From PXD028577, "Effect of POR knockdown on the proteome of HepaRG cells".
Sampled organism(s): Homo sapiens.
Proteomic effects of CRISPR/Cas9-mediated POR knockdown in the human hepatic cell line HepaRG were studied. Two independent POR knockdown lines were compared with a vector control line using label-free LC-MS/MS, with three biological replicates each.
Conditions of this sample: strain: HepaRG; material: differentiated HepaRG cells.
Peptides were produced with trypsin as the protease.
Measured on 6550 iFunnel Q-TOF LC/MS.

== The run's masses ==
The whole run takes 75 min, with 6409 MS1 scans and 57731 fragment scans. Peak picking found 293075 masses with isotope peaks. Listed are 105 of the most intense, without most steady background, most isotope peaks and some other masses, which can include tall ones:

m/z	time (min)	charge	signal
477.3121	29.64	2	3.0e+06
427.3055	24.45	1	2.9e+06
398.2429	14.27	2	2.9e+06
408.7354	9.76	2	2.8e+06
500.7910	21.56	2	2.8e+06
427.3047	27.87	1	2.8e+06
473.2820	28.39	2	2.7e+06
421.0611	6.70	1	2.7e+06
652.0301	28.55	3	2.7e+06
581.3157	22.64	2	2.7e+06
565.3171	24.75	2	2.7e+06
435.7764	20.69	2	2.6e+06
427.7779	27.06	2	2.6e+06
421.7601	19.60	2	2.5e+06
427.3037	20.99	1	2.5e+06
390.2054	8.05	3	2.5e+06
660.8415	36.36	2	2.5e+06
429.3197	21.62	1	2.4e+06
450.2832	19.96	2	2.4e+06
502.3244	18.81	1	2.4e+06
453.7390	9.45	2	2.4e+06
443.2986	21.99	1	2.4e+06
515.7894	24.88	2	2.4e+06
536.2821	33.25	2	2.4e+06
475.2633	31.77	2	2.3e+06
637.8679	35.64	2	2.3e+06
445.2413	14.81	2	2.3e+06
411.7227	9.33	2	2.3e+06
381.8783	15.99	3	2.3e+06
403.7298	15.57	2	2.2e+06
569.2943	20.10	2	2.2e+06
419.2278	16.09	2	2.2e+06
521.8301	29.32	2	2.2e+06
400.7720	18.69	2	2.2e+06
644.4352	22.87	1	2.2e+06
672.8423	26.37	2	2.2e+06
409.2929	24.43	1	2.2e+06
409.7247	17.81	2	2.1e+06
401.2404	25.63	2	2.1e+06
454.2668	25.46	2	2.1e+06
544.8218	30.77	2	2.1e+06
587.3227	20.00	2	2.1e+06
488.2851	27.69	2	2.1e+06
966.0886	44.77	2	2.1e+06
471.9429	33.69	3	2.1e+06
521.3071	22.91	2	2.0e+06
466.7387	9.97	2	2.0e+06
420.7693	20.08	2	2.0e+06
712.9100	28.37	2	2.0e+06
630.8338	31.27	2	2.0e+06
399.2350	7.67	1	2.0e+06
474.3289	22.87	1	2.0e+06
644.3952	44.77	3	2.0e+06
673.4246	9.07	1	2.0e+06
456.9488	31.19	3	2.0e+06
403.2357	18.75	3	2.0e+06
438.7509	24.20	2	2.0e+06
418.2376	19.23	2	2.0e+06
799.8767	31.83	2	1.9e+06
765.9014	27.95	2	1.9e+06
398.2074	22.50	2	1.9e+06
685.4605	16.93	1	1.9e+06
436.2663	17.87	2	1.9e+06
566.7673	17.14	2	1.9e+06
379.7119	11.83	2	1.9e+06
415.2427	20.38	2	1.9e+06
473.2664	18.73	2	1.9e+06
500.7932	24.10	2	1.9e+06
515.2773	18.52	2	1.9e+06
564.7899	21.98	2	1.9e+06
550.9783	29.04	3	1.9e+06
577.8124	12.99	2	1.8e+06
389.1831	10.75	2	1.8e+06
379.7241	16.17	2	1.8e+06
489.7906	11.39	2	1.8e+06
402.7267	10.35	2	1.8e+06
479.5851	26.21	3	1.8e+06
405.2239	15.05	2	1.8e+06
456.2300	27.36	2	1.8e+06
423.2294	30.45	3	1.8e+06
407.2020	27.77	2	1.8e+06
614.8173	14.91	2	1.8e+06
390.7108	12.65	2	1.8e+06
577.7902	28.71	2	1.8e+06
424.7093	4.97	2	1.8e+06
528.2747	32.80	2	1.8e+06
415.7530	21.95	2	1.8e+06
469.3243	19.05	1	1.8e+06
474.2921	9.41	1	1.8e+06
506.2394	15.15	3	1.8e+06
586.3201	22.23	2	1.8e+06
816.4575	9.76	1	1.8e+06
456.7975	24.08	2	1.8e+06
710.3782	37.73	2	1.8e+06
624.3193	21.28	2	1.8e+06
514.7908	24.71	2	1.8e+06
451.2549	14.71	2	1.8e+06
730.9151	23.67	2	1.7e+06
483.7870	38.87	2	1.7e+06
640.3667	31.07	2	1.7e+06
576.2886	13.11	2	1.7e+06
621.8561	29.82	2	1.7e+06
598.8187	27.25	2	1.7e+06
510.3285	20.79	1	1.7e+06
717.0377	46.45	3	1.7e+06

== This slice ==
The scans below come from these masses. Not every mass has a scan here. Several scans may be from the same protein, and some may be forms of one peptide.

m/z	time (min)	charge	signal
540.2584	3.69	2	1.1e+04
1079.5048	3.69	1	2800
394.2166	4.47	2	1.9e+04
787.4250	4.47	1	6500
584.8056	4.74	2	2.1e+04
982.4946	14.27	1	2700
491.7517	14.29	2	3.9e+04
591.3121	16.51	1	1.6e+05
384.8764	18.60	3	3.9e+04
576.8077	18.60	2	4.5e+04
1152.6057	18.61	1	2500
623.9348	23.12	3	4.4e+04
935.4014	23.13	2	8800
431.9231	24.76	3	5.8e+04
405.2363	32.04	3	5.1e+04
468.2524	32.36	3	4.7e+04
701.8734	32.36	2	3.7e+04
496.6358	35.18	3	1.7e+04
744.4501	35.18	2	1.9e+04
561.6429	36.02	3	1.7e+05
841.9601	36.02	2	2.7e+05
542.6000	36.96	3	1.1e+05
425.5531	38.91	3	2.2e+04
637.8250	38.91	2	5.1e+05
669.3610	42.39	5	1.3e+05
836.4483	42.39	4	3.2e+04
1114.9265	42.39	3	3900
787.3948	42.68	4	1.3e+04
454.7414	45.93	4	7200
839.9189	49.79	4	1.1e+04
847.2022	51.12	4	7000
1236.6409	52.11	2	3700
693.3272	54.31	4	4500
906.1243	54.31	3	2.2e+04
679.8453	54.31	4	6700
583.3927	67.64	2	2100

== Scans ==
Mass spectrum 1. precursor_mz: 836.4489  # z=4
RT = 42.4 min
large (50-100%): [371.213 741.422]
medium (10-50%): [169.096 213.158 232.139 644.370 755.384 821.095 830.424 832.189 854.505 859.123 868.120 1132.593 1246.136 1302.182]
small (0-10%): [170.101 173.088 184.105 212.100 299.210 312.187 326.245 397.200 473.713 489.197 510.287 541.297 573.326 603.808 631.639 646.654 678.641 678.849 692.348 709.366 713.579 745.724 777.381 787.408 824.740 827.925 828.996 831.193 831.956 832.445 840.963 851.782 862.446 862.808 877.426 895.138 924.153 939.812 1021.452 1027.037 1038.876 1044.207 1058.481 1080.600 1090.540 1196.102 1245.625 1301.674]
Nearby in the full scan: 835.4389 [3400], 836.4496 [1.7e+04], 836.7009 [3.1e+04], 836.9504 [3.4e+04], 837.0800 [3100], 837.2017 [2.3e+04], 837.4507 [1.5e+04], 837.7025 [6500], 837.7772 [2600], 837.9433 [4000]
Peptide: VLLSLEHGLWAPNLHFHSPNPEIPALLDGR (0.90)
Source protein: Fatty acid synthase (FASN, P49327)
What each peak is:
169.096 → internal AP
212.100 → internal PN
213.158 → b2
232.139 → y2
326.245 → b3
371.213 → y7++
510.287 → internal PALLD
573.326 → y5
644.370 → y6
741.422 → y7
787.408 → b21+++
830.424 → b22+++
832.189 → prec-NH3++++
832.445 → b15-NH3++
840.963 → b15++
854.505 → y8
868.120 → b23+++
924.153 → b25+++
939.812 → y25+++
1044.207 → y28+++
1080.600 → y10
1301.674 → b23++
1302.182 → b23++ iso1

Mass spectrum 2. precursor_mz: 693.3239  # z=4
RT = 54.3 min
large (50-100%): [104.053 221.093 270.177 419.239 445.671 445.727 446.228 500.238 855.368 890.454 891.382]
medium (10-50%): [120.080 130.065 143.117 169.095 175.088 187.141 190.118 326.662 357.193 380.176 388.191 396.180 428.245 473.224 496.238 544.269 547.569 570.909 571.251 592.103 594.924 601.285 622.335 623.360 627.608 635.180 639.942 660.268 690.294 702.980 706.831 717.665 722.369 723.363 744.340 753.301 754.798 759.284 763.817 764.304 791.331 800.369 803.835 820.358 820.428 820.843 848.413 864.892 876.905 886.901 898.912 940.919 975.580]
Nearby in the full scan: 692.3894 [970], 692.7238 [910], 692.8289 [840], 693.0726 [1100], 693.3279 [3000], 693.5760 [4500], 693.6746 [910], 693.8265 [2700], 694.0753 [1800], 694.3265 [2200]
Peptide: no peptide assigned

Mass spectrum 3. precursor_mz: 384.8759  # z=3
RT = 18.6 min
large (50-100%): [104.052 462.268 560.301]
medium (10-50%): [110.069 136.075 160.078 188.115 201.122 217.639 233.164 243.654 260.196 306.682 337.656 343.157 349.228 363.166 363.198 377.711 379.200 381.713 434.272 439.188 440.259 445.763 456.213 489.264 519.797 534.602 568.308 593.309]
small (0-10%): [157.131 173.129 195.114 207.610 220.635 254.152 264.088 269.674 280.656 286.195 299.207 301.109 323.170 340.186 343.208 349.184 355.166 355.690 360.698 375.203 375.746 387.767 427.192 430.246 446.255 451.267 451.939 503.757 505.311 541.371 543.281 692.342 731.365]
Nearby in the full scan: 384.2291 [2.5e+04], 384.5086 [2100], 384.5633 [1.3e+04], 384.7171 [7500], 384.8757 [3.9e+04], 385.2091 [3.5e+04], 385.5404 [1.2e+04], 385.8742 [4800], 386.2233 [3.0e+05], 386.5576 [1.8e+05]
Peptide: KGLYMANDLK (0.99)
Source protein: Glutathione S-transferase kappa 1 (GSTK1, Q9Y2Q3)
What each peak is:
104.052 → immonium M
136.075 → immonium Y
188.115 → y3++
260.196 → y2
280.656 → y5++
299.207 → b3
323.170 → y8+++
343.157 → internal NDL
379.200 → prec-NH3+++
434.272 → a4
462.268 → b4
489.264 → y4
503.757 → b9++
543.281 → y5-NH3
560.301 → y5
593.309 → b5

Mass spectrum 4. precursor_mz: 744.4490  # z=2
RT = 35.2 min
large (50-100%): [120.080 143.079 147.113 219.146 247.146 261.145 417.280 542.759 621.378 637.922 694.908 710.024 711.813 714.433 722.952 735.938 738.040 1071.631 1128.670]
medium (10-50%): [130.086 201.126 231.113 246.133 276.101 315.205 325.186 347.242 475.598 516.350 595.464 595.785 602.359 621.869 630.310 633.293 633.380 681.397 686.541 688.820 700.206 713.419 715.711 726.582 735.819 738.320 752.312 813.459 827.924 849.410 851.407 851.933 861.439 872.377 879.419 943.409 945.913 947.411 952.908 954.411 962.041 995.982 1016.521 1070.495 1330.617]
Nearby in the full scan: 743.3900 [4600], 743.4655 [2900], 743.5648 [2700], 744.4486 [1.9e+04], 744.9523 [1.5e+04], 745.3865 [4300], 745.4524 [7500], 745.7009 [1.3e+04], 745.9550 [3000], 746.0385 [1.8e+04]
Peptide: VFIGNLNTLVVK[Carbamyl]K (0.85)
Source protein: Heterogeneous nuclear ribonucleoproteins C1/C2 (HNRNPC, P07910) (or a close relative)
What each peak is:
120.080 → immonium F
130.086 → y1-NH3
147.113 → y1
219.146 → a2
247.146 → b2
417.280 → y3
516.350 → y4
621.378 → y11++
694.908 → y12++
735.938 → prec-NH3++
1071.631 → b10
1128.670 → y10

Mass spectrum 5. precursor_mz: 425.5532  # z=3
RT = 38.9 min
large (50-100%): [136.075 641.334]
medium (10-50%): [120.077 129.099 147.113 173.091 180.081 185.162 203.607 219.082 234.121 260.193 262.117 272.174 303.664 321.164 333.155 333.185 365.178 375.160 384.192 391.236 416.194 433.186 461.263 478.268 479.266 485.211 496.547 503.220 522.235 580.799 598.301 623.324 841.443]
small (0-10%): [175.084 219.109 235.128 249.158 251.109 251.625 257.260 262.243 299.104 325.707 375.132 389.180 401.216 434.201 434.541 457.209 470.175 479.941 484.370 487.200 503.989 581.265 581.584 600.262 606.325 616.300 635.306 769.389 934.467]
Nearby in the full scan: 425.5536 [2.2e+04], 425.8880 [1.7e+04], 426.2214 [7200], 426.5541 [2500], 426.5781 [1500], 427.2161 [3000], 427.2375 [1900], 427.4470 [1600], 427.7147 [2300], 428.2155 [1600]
Peptide: NFATSLYSMIK (0.99)
Source protein: Annexin A5 (ANXA5, P08758)
What each peak is:
136.075 → immonium Y
147.113 → y1
173.091 → internal AT
234.121 → a2
260.193 → y2
262.117 → b2
321.164 → y5++
333.155 → b3
391.236 → y3
416.194 → b4-H2O
434.201 → b4
478.268 → y4
503.220 → b5-H2O
580.799 → y10++
616.300 → b6-H2O
623.324 → y5-H2O
641.334 → y5
841.443 → y7

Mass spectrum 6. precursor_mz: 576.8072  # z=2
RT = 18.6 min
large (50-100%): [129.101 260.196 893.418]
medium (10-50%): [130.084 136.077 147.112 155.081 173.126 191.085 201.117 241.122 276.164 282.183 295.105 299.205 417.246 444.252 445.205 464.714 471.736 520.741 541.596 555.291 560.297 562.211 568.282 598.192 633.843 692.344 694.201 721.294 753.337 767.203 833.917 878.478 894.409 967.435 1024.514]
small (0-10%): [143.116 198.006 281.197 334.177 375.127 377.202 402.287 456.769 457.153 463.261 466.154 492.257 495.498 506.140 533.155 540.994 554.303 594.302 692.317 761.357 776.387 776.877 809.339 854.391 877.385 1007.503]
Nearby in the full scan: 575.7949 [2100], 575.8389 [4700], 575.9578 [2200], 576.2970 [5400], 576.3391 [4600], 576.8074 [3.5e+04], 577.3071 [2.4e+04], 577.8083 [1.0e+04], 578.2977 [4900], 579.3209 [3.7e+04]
The same neutral mass as scan 3, in a different charge state and at about the same time. The peaks in common include that scan's b3, y2 and y5.
Peptide: KGLYMANDLK (0.99)
Source protein: Glutathione S-transferase kappa 1 (GSTK1, Q9Y2Q3)
What each peak is:
129.101 → y1-H2O
130.084 → y1-NH3
136.077 → immonium Y
147.112 → y1
260.196 → y2
281.197 → b3-H2O
282.183 → b3-NH3
299.205 → b3
334.177 → internal GLY
444.252 → b4-H2O
560.297 → y5
568.282 → prec-NH3++
761.357 → b7-NH3
854.391 → y7
893.418 → b8
1007.503 → y9-NH3
1024.514 → y9

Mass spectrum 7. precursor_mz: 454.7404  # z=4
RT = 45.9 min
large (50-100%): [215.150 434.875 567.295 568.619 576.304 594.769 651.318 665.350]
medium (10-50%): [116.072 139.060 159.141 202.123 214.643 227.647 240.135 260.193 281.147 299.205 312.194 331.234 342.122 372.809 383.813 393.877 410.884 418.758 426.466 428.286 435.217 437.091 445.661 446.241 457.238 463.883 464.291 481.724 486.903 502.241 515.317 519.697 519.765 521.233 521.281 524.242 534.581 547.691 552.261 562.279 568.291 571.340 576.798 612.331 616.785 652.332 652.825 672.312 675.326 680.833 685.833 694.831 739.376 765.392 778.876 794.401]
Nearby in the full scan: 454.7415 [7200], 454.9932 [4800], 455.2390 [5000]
Peptide: LPEDPLLSGLLDSPALK and a calcium ion in place of two protons (+37.947 Da), position not fixed by the fragments (0.40)
Source protein: Fatty acid synthase (FASN, P49327), if the peptide is right
What each peak is:
214.643 → y4++
260.193 → y2
312.194 → a3
331.234 → y3
428.286 → y4
515.317 → y5
519.765 → y10++
552.261 → b5
567.295 → y11-H2O++
576.304 → y11++
665.350 → b6
794.401 → y15-H2O++

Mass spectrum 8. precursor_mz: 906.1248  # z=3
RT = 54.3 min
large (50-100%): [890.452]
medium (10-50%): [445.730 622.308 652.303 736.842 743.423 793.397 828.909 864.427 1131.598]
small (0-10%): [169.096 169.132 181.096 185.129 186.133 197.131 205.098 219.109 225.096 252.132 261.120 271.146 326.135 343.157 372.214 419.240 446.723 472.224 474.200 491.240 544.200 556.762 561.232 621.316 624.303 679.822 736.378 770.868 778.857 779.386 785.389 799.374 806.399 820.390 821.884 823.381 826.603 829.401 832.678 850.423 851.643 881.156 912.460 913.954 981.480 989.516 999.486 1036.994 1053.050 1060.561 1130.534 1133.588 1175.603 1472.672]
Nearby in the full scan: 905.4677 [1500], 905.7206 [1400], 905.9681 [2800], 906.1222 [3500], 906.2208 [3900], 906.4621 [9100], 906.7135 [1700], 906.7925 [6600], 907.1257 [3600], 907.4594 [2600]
Peptide: HSQDLAFLSMLNDIAAVPATAMPFR (0.99)
Source protein: Fatty acid synthase (FASN, P49327)
What each peak is:
169.096 → internal PA
185.129 → internal LA
225.096 → b2
343.157 → internal LND
419.240 → y3
445.730 → y8++
472.224 → internal PATAM
474.200 → internal MLND
491.240 → b9-H2O++
556.762 → b10-H2O++
621.316 → y5
622.308 → b11++
652.303 → b6
736.842 → b13++
793.397 → y7
799.374 → b7
820.390 → b15-NH3++
828.909 → b15++
850.423 → y16-H2O++
864.427 → b16++
890.452 → y8
912.460 → b8
913.954 → b17++
981.480 → b9-H2O
989.516 → y9
999.486 → b9
1060.561 → y10
1130.534 → b10
1131.598 → y11
1472.672 → b13

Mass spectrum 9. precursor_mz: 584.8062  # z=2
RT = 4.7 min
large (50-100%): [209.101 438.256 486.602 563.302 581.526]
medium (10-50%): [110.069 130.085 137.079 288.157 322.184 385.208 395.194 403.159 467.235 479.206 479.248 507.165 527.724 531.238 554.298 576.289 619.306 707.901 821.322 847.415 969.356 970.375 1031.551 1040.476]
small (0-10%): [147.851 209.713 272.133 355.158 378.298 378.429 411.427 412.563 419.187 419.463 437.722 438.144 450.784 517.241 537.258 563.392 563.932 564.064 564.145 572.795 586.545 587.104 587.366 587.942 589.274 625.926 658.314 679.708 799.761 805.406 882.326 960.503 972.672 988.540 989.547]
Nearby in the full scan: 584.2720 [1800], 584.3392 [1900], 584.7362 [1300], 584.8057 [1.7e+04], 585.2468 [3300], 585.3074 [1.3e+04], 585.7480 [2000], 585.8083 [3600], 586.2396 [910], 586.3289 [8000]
Peptide: HALK[Carbamyl]GAGTNEK (0.15) or HALKGAGTNEK[Carbamyl] (0.15)
The doubt is over which residue is modified.
Source protein: Annexin A5 (ANXA5, P08758), if the peptide is right
What each peak is for the first candidate:
110.069 → immonium H
130.085 → y1-NH3
209.101 → b2
322.184 → b3
531.238 → y5-NH3
576.289 → prec-NH3++
619.306 → y6
658.314 → y7-H2O
847.415 → y8
960.503 → y9
1031.551 → y10

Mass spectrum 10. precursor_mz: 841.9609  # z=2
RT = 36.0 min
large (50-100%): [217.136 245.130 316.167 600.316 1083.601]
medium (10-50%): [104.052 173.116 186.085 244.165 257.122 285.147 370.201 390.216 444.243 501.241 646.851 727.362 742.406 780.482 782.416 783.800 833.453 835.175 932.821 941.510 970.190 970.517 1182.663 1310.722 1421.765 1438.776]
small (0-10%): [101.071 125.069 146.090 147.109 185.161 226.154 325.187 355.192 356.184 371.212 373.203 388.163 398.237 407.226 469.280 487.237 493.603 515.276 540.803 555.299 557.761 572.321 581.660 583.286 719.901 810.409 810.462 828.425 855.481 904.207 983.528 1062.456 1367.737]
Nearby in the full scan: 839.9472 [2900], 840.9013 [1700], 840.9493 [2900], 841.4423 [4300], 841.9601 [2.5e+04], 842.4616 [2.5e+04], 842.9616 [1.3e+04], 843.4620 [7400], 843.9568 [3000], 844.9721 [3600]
Peptide: MIAGQVLDINLAAEPK (0.99)
Source protein: Heterogeneous nuclear ribonucleoproteins C1/C2 (HNRNPC, P07910)
What each peak is:
101.071 → immonium Q
104.052 → immonium M
186.085 → internal GQ
217.136 → a2
226.154 → y2-H2O
244.165 → y2
245.130 → b2
257.122 → internal AGQ
316.167 → b3
355.192 → y3-H2O
356.184 → y3-NH3
373.203 → y3
398.237 → internal GQVL
444.243 → y4
501.241 → b5
515.276 → y5
572.321 → a6
583.286 → b6-NH3
600.316 → b6
646.851 → y12-H2O++
719.901 → y14++
742.406 → y7
810.409 → b8-H2O
828.425 → b8
833.453 → prec-NH3++
855.481 → y8
941.510 → b9
970.517 → y9
1083.601 → y10
1182.663 → y11
1310.722 → b13
1367.737 → y13
1438.776 → y14

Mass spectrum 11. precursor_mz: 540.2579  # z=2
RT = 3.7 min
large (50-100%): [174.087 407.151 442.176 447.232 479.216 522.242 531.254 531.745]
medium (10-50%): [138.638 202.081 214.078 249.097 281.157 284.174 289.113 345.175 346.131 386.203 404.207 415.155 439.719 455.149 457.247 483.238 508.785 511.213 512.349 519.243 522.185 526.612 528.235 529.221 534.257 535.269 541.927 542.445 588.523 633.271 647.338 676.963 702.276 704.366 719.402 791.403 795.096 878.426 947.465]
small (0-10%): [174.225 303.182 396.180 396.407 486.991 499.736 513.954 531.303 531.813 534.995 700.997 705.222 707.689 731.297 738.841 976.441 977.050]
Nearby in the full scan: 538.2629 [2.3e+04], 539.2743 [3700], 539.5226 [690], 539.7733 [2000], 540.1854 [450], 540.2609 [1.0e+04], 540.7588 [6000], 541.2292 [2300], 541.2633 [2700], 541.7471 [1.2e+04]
Peptide: NSSSGISGSQR (0.99)
Source protein: Serine protease HTRA2, mitochondrial (HTRA2, O43464)
What each peak is:
174.087 → a2
202.081 → b2
289.113 → b3
303.182 → y2
345.175 → internal SSGI
415.155 → b5-H2O
439.719 → y9++
447.232 → y4
483.238 → y10++
528.235 → b6-H2O
529.221 → b6-NH3
531.254 → prec-H2O++
531.745 → prec-NH3++
534.257 → y5
633.271 → b7
647.338 → y6
704.366 → y7
791.403 → y8
878.426 → y9
947.465 → y10-H2O

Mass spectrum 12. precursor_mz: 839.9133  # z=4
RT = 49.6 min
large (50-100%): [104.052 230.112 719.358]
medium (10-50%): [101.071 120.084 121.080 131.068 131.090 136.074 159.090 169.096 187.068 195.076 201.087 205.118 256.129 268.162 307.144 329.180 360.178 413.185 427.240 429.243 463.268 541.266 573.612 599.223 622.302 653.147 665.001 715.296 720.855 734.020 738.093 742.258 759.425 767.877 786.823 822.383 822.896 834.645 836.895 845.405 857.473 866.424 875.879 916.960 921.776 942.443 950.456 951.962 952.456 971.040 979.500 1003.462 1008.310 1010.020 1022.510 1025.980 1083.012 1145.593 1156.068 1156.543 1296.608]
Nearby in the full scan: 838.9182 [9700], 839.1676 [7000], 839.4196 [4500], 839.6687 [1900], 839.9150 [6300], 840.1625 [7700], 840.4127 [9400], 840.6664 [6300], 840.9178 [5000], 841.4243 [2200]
Peptide: TQVPMVVMPHGGPHSSFVTAWMLFPAMLC[Carbamidomethyl]K (0.90)
Source protein: Acylamino-acid-releasing enzyme (APEH, P13798)
What each peak is:
101.071 → immonium Q
104.052 → immonium M
120.084 → immonium F
159.090 → immonium W
230.112 → b2
307.144 → y2
329.180 → b3
360.178 → y6++
622.302 → y5
719.358 → y6
866.424 → y7
979.500 → y8
1022.510 → b20-NH3++
1296.608 → y10

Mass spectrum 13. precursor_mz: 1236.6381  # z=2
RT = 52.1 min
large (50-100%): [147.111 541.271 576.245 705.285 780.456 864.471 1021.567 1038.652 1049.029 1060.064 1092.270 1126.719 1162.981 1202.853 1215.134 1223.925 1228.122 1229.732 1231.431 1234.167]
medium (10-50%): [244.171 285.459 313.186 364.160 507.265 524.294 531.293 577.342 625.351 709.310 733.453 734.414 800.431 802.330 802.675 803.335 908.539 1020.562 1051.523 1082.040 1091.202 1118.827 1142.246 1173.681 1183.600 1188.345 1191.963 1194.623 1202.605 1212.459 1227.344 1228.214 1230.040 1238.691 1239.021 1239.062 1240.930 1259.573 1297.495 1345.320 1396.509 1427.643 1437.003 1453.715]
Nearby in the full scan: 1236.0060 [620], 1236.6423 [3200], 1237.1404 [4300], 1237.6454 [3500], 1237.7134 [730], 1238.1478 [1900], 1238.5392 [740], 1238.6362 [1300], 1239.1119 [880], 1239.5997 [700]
Peptide: not identified

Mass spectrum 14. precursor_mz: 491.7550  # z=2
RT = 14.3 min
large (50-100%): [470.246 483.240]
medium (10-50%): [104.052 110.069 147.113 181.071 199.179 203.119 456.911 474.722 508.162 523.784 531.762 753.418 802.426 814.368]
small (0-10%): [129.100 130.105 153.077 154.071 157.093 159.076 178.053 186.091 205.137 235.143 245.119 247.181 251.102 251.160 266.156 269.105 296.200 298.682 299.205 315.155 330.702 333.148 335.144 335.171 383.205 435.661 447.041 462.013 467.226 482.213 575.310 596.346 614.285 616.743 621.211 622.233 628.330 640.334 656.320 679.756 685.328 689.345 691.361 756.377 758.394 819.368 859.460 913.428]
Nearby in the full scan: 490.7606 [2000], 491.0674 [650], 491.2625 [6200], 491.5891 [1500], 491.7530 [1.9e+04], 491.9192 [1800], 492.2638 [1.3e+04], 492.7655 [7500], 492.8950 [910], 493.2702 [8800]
Peptide: [Carbamyl]-HLNDDVVK (0.90)
Source protein: Caveolin-1 (CAV1, Q03135)
What each peak is:
110.069 → immonium H
129.100 → y1-H2O
147.113 → y1
153.077 → a1
181.071 → b1
266.156 → a2
483.240 → prec-NH3++
575.310 → y5
689.345 → y6
802.426 → y7
819.368 → b7-NH3

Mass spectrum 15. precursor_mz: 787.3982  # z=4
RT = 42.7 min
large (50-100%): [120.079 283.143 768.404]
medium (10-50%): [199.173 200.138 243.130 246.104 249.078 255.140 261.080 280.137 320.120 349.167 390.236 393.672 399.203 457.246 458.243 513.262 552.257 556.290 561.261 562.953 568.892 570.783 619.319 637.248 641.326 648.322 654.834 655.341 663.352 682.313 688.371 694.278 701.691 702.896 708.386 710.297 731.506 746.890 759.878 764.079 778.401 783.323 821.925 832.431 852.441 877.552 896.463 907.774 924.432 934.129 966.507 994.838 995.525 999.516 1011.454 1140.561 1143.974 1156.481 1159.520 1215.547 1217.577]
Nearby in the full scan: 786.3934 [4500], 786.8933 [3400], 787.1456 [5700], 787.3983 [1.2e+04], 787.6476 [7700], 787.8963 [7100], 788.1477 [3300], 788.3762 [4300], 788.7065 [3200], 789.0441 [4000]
Peptide: FQEHLQLQNLGINPANIGFSTLTMESDK with an M+1 precursor (0.70)
Source protein: Clathrin heavy chain 1 (CLTC, Q00610), if the peptide is right
What each peak is:
120.079 → immonium F
349.167 → y3
561.261 → b9-NH3++
654.834 → b11++
655.341 → b11++ iso1
710.297 → y6
759.878 → b13-NH3++
768.404 → b13++
852.441 → b15++
896.463 → b7
924.432 → y8
1011.454 → y9
1215.547 → y11

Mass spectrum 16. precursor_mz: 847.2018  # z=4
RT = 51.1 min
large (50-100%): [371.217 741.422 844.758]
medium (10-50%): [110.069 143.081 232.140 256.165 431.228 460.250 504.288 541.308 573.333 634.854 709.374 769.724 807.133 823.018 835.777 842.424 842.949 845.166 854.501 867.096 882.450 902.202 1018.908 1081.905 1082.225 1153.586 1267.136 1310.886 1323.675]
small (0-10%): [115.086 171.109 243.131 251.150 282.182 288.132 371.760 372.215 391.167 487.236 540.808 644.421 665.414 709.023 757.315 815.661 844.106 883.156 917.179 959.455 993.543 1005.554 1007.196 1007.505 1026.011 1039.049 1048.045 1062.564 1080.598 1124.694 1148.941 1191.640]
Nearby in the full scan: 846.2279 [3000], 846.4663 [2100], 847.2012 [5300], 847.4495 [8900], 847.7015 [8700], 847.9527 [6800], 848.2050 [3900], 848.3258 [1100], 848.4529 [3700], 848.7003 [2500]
Peptide: [Carbamyl]-VLLSLEHGLWAPNLHFHSPNPEIPALLDGR (0.35)
Source protein: Fatty acid synthase (FASN, P49327), if the peptide is right
What each peak is:
110.069 → immonium H
115.086 → a1
143.081 → b1
232.140 → y2
243.131 → internal LE
251.150 → internal LH
256.165 → b2
282.182 → internal IPA
371.217 → y7++
460.250 → y4
540.808 → y10++
573.333 → y5
741.422 → y7
842.949 → prec-NH3++++
844.758 → b22+++
854.501 → y8
882.450 → b23+++
1005.554 → b9
1039.049 → b18-H2O++
1048.045 → b18++
1062.564 → y19++
1080.598 → y10
1081.905 → y29+++
1153.586 → b20++
1191.640 → b10
1267.136 → y23-H2O++

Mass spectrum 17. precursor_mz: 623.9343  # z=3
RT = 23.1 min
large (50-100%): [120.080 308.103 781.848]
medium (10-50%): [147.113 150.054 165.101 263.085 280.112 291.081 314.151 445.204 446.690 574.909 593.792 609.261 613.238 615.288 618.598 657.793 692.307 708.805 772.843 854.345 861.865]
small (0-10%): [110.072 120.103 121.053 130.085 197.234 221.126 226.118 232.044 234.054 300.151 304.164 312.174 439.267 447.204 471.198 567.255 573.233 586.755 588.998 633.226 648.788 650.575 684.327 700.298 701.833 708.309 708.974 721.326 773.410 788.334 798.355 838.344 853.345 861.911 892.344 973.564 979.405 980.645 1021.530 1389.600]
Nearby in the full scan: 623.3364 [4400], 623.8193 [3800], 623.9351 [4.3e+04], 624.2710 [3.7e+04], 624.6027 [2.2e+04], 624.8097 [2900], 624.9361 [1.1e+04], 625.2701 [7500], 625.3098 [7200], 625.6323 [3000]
Peptide: FC[Carbamidomethyl]FTPHTEEGC[Carbamidomethyl]LSER (0.99)
Source protein: Fatty acid synthase (FASN, P49327)
What each peak is:
110.072 → immonium H
120.080 → immonium F
280.112 → a2
304.164 → y2
308.103 → b2
574.909 → y14+++
609.261 → y10++
648.788 → y11-H2O++
657.793 → y11++
708.309 → y12++
708.805 → y12++ iso1
721.326 → y6
772.843 → y13-H2O++
781.848 → y13++
853.345 → y14-NH3++
861.865 → y14++
979.405 → y8

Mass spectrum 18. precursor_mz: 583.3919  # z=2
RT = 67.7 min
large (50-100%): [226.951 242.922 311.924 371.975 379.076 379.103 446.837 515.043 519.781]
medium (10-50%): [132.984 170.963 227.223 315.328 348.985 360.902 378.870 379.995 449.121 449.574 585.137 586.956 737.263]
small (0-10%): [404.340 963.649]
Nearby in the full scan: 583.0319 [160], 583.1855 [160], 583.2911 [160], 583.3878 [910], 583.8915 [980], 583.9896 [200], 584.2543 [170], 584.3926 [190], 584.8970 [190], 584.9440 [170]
Peptide: no reliable match

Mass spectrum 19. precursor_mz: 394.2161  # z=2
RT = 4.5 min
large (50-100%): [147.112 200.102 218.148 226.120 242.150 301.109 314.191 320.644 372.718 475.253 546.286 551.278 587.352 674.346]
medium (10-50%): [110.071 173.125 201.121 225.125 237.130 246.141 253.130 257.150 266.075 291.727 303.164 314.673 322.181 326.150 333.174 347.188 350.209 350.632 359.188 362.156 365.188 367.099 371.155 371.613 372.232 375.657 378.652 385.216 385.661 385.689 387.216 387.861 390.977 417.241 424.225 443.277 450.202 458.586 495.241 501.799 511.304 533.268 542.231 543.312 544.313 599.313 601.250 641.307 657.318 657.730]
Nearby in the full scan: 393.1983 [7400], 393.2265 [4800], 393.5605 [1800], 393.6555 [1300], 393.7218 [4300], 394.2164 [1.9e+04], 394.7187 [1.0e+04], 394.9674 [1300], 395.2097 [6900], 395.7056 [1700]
Peptide: IQAGAEAK (0.90)
Source protein: Melanoma-associated antigen D2 (MAGED2, Q9UNF1)
What each peak is:
147.112 → y1
200.102 → internal AGA
201.121 → y2-NH3
218.148 → y2
225.125 → b2-NH3
242.150 → b2
347.188 → y3
385.216 → prec-H2O++
475.253 → y5
546.286 → y6
657.318 → y7-NH3
674.346 → y7

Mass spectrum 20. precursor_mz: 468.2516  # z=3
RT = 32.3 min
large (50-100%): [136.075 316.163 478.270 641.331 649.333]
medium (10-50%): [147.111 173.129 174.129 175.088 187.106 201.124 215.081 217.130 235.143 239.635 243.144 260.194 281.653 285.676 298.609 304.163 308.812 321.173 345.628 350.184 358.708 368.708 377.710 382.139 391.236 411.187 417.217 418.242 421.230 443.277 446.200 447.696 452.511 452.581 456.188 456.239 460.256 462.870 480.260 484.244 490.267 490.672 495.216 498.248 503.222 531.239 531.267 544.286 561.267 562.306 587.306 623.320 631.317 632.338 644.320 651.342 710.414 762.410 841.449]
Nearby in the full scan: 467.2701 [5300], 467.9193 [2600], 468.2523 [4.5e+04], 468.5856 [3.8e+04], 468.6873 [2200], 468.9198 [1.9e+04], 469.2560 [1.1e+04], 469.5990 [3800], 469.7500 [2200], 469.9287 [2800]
Relative to scan 5, this peptide measures about 128.10 Da heavier. Shared peaks include scan 5's y1, y2, y3, y4, y5, y5++ and y7. Moved by the same mass: that scan's b4 to 562.306 (b5 here).
Peptide: KNFATSLYSMIK (0.99)
Source protein: Annexin A5 (ANXA5, P08758)
What each peak is:
136.075 → immonium Y
147.111 → y1
173.129 → internal SL-CO
201.124 → internal SL
239.635 → y4++
243.144 → b2
260.194 → y2
281.653 → b5++
316.163 → b6-H2O++
321.173 → y5++
368.708 → y6-H2O++
377.710 → y6++
382.139 → internal YSM
391.236 → y3
421.230 → y7++
460.256 → y4-H2O
478.270 → y4
498.248 → b9-NH3++
544.286 → b5-H2O
562.306 → b5
623.320 → y5-H2O
631.317 → b6-H2O
641.331 → y5
649.333 → b6
762.410 → b7
841.449 → y7

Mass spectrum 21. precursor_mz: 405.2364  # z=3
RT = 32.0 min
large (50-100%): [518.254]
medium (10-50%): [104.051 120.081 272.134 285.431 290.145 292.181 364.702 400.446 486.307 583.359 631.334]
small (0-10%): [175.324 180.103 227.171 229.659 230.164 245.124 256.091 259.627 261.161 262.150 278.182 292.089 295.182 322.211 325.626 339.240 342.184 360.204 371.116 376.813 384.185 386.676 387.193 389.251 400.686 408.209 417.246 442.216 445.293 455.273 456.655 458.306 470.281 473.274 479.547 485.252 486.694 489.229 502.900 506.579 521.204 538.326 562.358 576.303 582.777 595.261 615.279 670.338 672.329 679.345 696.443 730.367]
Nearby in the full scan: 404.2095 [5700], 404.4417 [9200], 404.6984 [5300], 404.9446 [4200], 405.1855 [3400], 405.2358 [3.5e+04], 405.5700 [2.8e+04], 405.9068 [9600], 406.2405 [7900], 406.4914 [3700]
Peptide: KLPFPIIDDR (0.95)
Source protein: Peroxiredoxin-6 (PRDX6, P30041)
What each peak is:
120.081 → immonium F
272.134 → y2-H2O
290.145 → y2
292.181 → b5++
322.211 → b3-NH3
339.240 → b3
364.702 → y6++
486.307 → b4
518.254 → y4
583.359 → b5
631.334 → y5
696.443 → b6

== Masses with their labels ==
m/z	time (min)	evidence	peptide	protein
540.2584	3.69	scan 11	NSSSGISGSQR	HTRA2
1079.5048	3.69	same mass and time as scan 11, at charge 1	NSSSGISGSQR	HTRA2
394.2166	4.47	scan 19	IQAGAEAK	MAGED2
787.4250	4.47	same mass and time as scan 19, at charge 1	IQAGAEAK	MAGED2
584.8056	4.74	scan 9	HALK[Carbamyl]GAGTNEK (only a guess)	ANXA5, if the peptide is right
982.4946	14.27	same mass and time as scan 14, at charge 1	[Carbamyl]-HLNDDVVK	CAV1
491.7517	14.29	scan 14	[Carbamyl]-HLNDDVVK	CAV1
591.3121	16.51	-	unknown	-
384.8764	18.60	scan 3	KGLYMANDLK	GSTK1
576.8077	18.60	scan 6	KGLYMANDLK	GSTK1
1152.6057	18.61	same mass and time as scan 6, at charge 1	KGLYMANDLK	GSTK1
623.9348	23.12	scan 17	FC[Carbamidomethyl]FTPHTEEGC[Carbamidomethyl]LSER	FASN
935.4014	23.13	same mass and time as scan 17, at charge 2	FC[Carbamidomethyl]FTPHTEEGC[Carbamidomethyl]LSER	FASN
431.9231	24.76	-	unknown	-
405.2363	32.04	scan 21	KLPFPIIDDR	PRDX6
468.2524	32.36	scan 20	KNFATSLYSMIK	ANXA5
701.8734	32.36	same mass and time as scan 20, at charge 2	KNFATSLYSMIK	ANXA5
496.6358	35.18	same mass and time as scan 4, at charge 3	VFIGNLNTLVVK[Carbamyl]K	HNRNPC (or a close relative)
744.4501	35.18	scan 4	VFIGNLNTLVVK[Carbamyl]K	HNRNPC (or a close relative)
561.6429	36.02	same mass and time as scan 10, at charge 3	MIAGQVLDINLAAEPK	HNRNPC
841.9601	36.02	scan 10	MIAGQVLDINLAAEPK	HNRNPC
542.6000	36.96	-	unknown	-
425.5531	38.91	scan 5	NFATSLYSMIK	ANXA5
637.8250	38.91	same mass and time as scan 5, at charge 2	NFATSLYSMIK	ANXA5
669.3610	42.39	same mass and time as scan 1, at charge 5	VLLSLEHGLWAPNLHFHSPNPEIPALLDGR	FASN
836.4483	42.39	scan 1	VLLSLEHGLWAPNLHFHSPNPEIPALLDGR	FASN
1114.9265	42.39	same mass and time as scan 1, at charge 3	VLLSLEHGLWAPNLHFHSPNPEIPALLDGR	FASN
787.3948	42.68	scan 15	FQEHLQLQNLGINPANIGFSTLTMESDK with an M+1 precursor (uncertain)	CLTC, if the peptide is right
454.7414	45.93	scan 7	LPEDPLLSGLLDSPALK plus a calcium ion in place of two protons (+37.947 Da), site not determined (only a guess)	FASN, if the peptide is right
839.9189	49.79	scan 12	TQVPMVVMPHGGPHSSFVTAWMLFPAMLC[Carbamidomethyl]K	APEH
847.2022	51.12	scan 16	[Carbamyl]-VLLSLEHGLWAPNLHFHSPNPEIPALLDGR (only a guess)	FASN, if the peptide is right
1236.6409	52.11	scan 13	unknown	-
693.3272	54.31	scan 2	unknown	-
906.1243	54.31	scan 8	HSQDLAFLSMLNDIAAVPATAMPFR	FASN
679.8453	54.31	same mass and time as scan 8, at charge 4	HSQDLAFLSMLNDIAAVPATAMPFR	FASN
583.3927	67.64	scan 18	unknown	-

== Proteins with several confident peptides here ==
- Scans 1, 8 and 17: 3 peptides of Fatty acid synthase (FASN, P49327). These scans cover residues 344-373, 444-468 and 1117-1131 of its 2511 residues. Scans 7 and 16 may belong here too.
- Scans 4 and 10: 2 peptides of Heterogeneous nuclear ribonucleoproteins C1/C2 (HNRNPC, P07910). These scans cover residues 18-30 and 74-89 of its 306 residues. 1 of the peptides could also come from a close relative.
- Scans 5 and 20: 2 peptides of Annexin A5 (ANXA5, P08758). These scans cover residues 290-301 of its 320 residues. Scan 9 may belong here too.